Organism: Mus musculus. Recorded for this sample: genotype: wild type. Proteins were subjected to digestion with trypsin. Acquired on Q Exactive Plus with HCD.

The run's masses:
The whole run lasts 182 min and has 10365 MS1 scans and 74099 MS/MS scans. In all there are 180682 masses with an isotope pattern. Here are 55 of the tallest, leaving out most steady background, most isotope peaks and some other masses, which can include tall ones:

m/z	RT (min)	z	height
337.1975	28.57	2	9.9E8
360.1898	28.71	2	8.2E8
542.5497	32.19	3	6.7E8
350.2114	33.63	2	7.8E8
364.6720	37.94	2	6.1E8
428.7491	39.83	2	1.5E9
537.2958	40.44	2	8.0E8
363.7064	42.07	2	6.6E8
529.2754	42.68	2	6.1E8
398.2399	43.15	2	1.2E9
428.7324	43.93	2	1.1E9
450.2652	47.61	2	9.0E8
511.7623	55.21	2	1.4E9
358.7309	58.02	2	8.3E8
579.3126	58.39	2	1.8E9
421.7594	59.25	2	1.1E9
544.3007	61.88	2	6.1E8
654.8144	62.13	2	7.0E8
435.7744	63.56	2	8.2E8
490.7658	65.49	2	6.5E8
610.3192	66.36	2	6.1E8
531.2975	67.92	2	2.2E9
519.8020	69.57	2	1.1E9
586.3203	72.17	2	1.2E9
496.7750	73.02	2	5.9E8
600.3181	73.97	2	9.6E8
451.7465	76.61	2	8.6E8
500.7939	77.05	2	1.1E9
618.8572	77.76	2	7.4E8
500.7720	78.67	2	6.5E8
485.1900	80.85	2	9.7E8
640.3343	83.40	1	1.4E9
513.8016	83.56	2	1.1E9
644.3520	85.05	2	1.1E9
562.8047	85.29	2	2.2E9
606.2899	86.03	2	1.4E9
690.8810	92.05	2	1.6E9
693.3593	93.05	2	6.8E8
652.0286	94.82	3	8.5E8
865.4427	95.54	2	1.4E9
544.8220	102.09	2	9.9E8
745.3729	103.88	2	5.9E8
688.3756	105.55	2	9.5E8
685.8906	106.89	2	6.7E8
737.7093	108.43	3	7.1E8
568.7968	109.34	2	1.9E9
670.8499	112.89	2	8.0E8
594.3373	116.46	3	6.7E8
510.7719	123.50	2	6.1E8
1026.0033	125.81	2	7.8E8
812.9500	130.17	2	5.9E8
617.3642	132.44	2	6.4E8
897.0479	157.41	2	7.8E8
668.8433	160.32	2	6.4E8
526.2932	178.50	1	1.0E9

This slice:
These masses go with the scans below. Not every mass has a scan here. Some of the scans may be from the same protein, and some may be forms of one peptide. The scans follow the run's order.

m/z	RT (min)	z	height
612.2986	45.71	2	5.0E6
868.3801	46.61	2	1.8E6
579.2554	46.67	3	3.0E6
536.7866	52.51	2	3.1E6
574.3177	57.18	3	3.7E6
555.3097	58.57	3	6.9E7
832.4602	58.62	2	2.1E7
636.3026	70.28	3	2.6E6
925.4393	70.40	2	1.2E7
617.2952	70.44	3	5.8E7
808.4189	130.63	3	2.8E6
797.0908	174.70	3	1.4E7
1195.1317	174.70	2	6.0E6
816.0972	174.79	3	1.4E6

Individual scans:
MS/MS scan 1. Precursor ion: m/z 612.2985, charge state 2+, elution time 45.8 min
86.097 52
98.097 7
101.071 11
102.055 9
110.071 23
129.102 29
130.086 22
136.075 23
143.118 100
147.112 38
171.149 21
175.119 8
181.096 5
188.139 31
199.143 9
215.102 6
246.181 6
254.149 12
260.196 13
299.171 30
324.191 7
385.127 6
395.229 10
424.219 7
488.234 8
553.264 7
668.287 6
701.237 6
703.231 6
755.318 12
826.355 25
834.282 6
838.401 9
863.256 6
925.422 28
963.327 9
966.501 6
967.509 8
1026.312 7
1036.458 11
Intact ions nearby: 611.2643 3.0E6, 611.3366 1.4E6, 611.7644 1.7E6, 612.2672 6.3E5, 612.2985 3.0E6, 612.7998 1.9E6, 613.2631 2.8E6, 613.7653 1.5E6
What each peak is:
86.097: imm L/I
101.071: imm Q
102.055: imm E
129.102: y1-H2O
130.086: y1-NH3
136.075: imm Y
143.118: a1
147.112: y1
299.171: b2
424.219: y3
553.264: y4
668.287: y5
755.318: y6
826.355: y7
925.422: y8
1036.458: y9-NH3
Putative peptide: [+57.0215]-LQVASDENYK
P(correct): 75%
Alternative assignments: something unlisted, probability 25%

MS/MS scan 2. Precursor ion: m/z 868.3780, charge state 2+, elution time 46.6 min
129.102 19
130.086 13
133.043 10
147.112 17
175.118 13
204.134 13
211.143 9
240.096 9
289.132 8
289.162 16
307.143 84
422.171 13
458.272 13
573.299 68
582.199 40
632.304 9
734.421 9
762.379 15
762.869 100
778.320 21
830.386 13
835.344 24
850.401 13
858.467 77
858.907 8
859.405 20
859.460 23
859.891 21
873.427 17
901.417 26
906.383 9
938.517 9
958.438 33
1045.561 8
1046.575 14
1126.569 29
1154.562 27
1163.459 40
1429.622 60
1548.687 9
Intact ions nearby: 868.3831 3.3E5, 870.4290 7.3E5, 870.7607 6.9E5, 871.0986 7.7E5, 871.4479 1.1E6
What each peak is:
129.102: y1-H2O
130.086: y1-NH3
133.043: imm C(cam)
147.112: y1
289.132: y2-H2O
307.143: y2
422.171: y3
458.272: b4
573.299: b5
582.199: y4
778.320: y6
830.386: b7
835.344: y7
873.427: a8
901.417: b8
906.383: y8
958.438: b9
1126.569: a11
1154.562: b11
1163.459: y10
1429.622: b13
Putative peptide: TSIRDPC[+57.0215]AGPVC[+57.0215]DC[+57.0215]K
P(correct): 99%

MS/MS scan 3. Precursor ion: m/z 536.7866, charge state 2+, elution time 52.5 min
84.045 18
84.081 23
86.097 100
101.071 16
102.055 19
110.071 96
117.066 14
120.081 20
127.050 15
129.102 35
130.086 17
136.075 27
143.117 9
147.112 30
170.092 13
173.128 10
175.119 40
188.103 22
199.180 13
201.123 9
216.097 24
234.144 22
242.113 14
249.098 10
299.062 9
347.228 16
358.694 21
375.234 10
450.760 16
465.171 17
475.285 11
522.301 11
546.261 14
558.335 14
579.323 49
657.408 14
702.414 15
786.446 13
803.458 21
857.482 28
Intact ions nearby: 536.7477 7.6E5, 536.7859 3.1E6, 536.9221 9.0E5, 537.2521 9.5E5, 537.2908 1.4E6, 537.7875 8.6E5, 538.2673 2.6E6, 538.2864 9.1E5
What each peak is:
84.045: imm Q-NH3
84.081: imm K-NH3
86.097: imm L/I
101.071: imm Q
129.102: y1-H2O
130.086: y1-NH3
147.112: y1
234.144: y2
242.113: a2
347.228: y3
450.760: y8^2
475.285: y4
702.414: y6
803.458: y7
Putative peptide: [+57.0215]-DPTNIQLSK
P(correct): 85%
Alternative assignments: something unlisted, probability 15%

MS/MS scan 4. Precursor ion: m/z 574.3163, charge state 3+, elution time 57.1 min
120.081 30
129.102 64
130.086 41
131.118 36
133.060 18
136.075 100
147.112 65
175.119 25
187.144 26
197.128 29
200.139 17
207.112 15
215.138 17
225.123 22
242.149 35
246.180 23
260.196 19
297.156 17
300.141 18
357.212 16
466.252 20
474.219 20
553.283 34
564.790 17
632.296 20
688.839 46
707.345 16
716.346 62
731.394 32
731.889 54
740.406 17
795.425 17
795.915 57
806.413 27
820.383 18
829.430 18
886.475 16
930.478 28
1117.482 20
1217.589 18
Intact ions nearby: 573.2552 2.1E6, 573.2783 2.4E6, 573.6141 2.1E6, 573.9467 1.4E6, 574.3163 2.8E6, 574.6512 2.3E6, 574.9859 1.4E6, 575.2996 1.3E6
What each peak is:
129.102: y1-H2O
130.086: y1-NH3
147.112: y1
225.123: b2-NH3
242.149: b2
246.180: y2
357.212: y3-NH3
731.394: y13-H2O^2
731.889: y13-NH3^2
740.406: y13^2
795.425: y14-H2O^2
795.915: y14-NH3^2
930.478: b8-H2O
1217.589: b11-NH3
Putative peptide: LQQSH[+57.0215]PLSASQIQVK
P(correct): 35%
Alternative assignments: something unlisted, probability 65%

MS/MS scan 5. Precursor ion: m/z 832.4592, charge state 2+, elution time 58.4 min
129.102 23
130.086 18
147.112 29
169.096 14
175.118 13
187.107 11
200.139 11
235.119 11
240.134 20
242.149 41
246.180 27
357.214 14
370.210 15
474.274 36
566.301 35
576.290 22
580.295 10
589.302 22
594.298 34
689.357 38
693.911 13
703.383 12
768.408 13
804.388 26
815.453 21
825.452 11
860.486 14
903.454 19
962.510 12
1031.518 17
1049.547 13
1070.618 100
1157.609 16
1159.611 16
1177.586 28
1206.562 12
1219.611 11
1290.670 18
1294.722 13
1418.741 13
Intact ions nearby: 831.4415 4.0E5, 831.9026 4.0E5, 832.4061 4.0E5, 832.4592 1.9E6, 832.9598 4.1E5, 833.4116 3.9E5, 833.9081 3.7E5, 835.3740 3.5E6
What each peak is:
129.102: y1-H2O
130.086: y1-NH3
147.112: y1
235.119: int(HP)
242.149: b2
246.180: y2
357.214: y3-NH3
370.210: b3
566.301: a5
576.290: b5-H2O
580.295: b11-H2O^2
589.302: b11^2
594.298: b5
703.383: y13-NH3^2
860.486: y8
962.510: b9
1031.518: b10-H2O
1049.547: b10
1070.618: y10
1177.586: b11
1290.670: b12
1294.722: y12
1418.741: b13
Putative peptide: LQQSHPLSASQIQVK
P(correct): 99%

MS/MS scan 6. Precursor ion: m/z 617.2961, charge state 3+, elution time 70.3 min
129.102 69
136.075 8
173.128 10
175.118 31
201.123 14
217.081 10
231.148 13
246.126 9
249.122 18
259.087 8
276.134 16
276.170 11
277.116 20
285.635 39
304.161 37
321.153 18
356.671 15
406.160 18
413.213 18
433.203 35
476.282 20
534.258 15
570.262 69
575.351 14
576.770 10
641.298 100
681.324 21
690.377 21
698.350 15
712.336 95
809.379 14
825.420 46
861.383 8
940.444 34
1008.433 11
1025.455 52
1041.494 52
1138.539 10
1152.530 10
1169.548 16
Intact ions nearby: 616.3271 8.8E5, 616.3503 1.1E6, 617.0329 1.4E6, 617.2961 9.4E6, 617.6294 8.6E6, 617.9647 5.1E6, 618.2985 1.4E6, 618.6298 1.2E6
What each peak is:
175.118: y1
217.081: int(TD)
249.122: int(FE-CO)
276.134: int(FQ)
276.170: b2
277.116: int(FE)
285.635: y4^2
304.161: y2
321.153: y5^2
356.671: y6^2
406.160: int(FEE)
413.213: y7^2
433.203: y3
534.258: b4
570.262: y4
576.770: y10-NH3^2
641.298: y5
681.324: b5
712.336: y6
809.379: b6
825.420: y7
861.383: y14^2
940.444: y8
1008.433: b8-NH3
1025.455: b8
1041.494: y9
1138.539: b9
1152.530: y10-NH3
1169.548: y10
Putative peptide: KFEEFQTDLAAHEER
P(correct): 99%

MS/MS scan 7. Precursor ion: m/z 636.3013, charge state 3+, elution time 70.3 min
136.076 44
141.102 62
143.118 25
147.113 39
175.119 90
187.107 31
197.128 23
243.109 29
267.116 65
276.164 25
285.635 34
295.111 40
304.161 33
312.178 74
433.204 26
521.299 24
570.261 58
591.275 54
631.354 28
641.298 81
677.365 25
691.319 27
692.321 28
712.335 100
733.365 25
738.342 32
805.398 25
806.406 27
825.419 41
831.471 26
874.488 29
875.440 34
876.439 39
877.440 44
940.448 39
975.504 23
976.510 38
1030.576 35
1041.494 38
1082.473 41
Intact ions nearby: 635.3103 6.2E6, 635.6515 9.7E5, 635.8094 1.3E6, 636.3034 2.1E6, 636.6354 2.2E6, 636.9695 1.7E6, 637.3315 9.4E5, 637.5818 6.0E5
Against scan 6, this peptide measures about 57.02 Da heavier. Recurring here: that scan's y3, y4, y4^2, y5, y6, y7, y8 and y9. Shifted by that mass: scan 6's b4 to 591.275, b5 to 738.342, b8 to 1082.473.
What each peak is:
175.119: y1
285.635: y4^2
304.161: y2
433.204: y3
570.261: y4
591.275: b4
641.298: y5
712.335: y6
738.342: b5
825.419: y7
940.448: y8
1041.494: y9
1082.473: b8
Putative peptide: [+57.0215]-KFEEFQTDLAAHEER
P(correct): 55%
Alternative assignments: K[+57.0215]FEEFQTDLAAHEER, probability 15%; something unlisted, probability 30%
Same sequence; the site is what is uncertain.

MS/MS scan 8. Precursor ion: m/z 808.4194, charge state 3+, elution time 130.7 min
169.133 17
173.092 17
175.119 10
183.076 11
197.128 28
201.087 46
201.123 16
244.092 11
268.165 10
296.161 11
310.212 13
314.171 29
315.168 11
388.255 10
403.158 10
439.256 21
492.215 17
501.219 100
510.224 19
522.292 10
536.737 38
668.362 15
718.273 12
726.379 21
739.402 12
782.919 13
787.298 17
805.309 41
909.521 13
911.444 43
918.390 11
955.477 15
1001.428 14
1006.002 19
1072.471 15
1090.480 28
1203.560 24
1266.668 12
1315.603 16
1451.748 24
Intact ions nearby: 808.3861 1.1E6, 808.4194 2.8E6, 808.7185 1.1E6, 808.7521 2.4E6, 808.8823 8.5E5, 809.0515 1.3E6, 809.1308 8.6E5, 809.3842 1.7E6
What each peak is:
173.092: a2
183.076: b2-H2O
201.087: b2
296.161: b3-H2O
314.171: b3
388.255: y3
726.379: y12^2
782.919: y13^2
909.521: y7
955.477: y16^2
1006.002: y17^2
1266.668: y10
1451.748: y12
Putative peptide: EAIVTSEELGQDLEH[+57.0215]VEVLQK
P(correct): 35%
Alternative assignments: something unlisted, probability 65%

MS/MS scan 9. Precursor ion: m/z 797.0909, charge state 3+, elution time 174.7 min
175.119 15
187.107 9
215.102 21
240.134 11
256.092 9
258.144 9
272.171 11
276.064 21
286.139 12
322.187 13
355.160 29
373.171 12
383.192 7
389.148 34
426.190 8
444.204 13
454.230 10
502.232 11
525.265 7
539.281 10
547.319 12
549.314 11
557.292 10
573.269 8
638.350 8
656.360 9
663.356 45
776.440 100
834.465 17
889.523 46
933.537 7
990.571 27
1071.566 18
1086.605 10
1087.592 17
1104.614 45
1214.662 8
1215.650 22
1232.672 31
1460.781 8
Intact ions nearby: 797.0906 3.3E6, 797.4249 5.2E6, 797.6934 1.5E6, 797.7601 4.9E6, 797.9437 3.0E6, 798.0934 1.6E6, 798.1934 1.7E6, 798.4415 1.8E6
What each peak is:
175.119: y1
187.107: a2
215.102: b2
258.144: a3
276.064: int(C[+57.0215]D)
286.139: b3
322.187: y2
355.160: b4-H2O
373.171: b4
389.148: int(LC[+57.0215]D)
454.230: b5-H2O
502.232: int(LLC[+57.0215]D)
525.265: b6-H2O
549.314: y4
638.350: b7-H2O
656.360: b7
663.356: y5
776.440: y6
889.523: y7
990.571: y8
1086.605: y9-H2O
1087.592: y9-NH3
1104.614: y9
1214.662: y10-H2O
1215.650: y10-NH3
1232.672: y10
1460.781: y12
Putative peptide: VDASVALLC[+57.0215]DIQNTIINNLFR
P(correct): 99%

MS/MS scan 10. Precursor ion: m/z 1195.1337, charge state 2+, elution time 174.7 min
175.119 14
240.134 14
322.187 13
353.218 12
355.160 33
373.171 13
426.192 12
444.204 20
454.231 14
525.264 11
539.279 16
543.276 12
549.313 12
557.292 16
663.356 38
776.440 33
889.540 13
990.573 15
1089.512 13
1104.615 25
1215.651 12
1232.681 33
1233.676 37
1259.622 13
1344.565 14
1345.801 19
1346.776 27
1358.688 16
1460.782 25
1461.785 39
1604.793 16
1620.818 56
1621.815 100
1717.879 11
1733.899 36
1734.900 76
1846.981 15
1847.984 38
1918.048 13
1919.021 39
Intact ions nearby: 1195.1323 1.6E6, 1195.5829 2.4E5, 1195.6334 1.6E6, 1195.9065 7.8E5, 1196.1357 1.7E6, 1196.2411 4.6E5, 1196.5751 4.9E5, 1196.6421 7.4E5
The same neutral mass as scan 9, in a different charge state and at about the same time. Shared peaks include that scan's y2, y4, y5, y6, y8, y9, y10 and y12.
What each peak is:
175.119: y1
322.187: y2
355.160: b4-H2O
373.171: b4
454.231: b5-H2O
525.264: b6-H2O
543.276: b6
549.313: y4
663.356: y5
776.440: y6
990.573: y8
1104.615: y9
1215.651: y10-NH3
1232.681: y10
1233.676: y10 13C
1460.782: y12
1461.785: y12 13C
1620.818: y13
1621.815: y13 13C
1733.899: y14
1846.981: y15
Putative peptide: VDASVALLC[+57.0215]DIQNTIINNLFR
P(correct): 99%

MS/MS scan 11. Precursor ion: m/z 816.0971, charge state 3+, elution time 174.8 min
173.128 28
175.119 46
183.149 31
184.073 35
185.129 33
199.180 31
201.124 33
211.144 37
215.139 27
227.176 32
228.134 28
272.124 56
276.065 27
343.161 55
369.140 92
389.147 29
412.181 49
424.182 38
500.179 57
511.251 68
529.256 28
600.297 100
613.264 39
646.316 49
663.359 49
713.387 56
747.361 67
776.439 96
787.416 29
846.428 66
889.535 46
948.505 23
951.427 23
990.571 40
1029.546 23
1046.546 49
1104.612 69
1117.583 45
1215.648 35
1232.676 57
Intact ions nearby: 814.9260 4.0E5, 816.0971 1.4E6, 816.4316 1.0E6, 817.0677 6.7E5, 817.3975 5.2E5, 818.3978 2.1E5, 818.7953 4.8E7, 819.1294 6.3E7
Compared with scan 10, the neutral mass is about 57.02 Da heavier. The peaks in common include that scan's y1, y5, y6, y8, y9 and y10. Moved by the same mass: that scan's b6 to 600.297.
What each peak is:
175.119: y1
185.129: int(AL)
199.180: int(LL-CO)
215.139: int(TI)
227.176: int(LL)
228.134: int(IN)
272.124: b2
276.065: int(C[+57.0215]D)
343.161: b3
389.147: int(LC[+57.0215]D)
412.181: b4-H2O
511.251: b5-H2O
529.256: b5
600.297: b6
663.359: y5
713.387: b7
776.439: y6
889.535: y7
990.571: y8
1104.612: y9
1215.648: y10-NH3
1232.676: y10
Putative peptide: [+57.0215]-VDASVALLC[+57.0215]DIQNTIINNLFR
P(correct): 70%
Alternative assignments: something unlisted, probability 30%

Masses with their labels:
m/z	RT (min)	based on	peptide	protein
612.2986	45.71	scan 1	[+57.0215]-LQVASDENYK (uncertain)	Sptan1, if the peptide is right
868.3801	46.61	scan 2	TSIRDPC[+57.0215]AGPVC[+57.0215]DC[+57.0215]K	Cacna2d1
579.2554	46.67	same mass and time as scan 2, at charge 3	TSIRDPC[+57.0215]AGPVC[+57.0215]DC[+57.0215]K	Cacna2d1
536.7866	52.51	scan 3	[+57.0215]-DPTNIQLSK	a variant or close relative of Sptan1
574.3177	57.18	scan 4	LQQSH[+57.0215]PLSASQIQVK (only a guess)	Sptan1, if the peptide is right
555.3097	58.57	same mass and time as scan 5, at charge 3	LQQSHPLSASQIQVK	Sptan1
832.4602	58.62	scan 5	LQQSHPLSASQIQVK	Sptan1
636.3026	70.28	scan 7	[+57.0215]-KFEEFQTDLAAHEER (uncertain)	Sptan1, if the peptide is right
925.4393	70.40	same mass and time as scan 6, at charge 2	KFEEFQTDLAAHEER	Sptan1
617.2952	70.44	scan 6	KFEEFQTDLAAHEER	Sptan1
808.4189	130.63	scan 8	EAIVTSEELGQDLEH[+57.0215]VEVLQK (only a guess)	Sptan1, if the peptide is right
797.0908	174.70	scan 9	VDASVALLC[+57.0215]DIQNTIINNLFR	Acadsb
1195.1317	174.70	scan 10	VDASVALLC[+57.0215]DIQNTIINNLFR	Acadsb
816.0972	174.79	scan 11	[+57.0215]-VDASVALLC[+57.0215]DIQNTIINNLFR (uncertain)	Acadsb, if the peptide is right

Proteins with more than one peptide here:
- Scans 3, 5 and 6: 3 peptides of Spectrin alpha chain, non-erythrocytic 1 (Sptan1, P16546) or of its close relatives. Scans 1, 4, 7 and 8 may belong here too.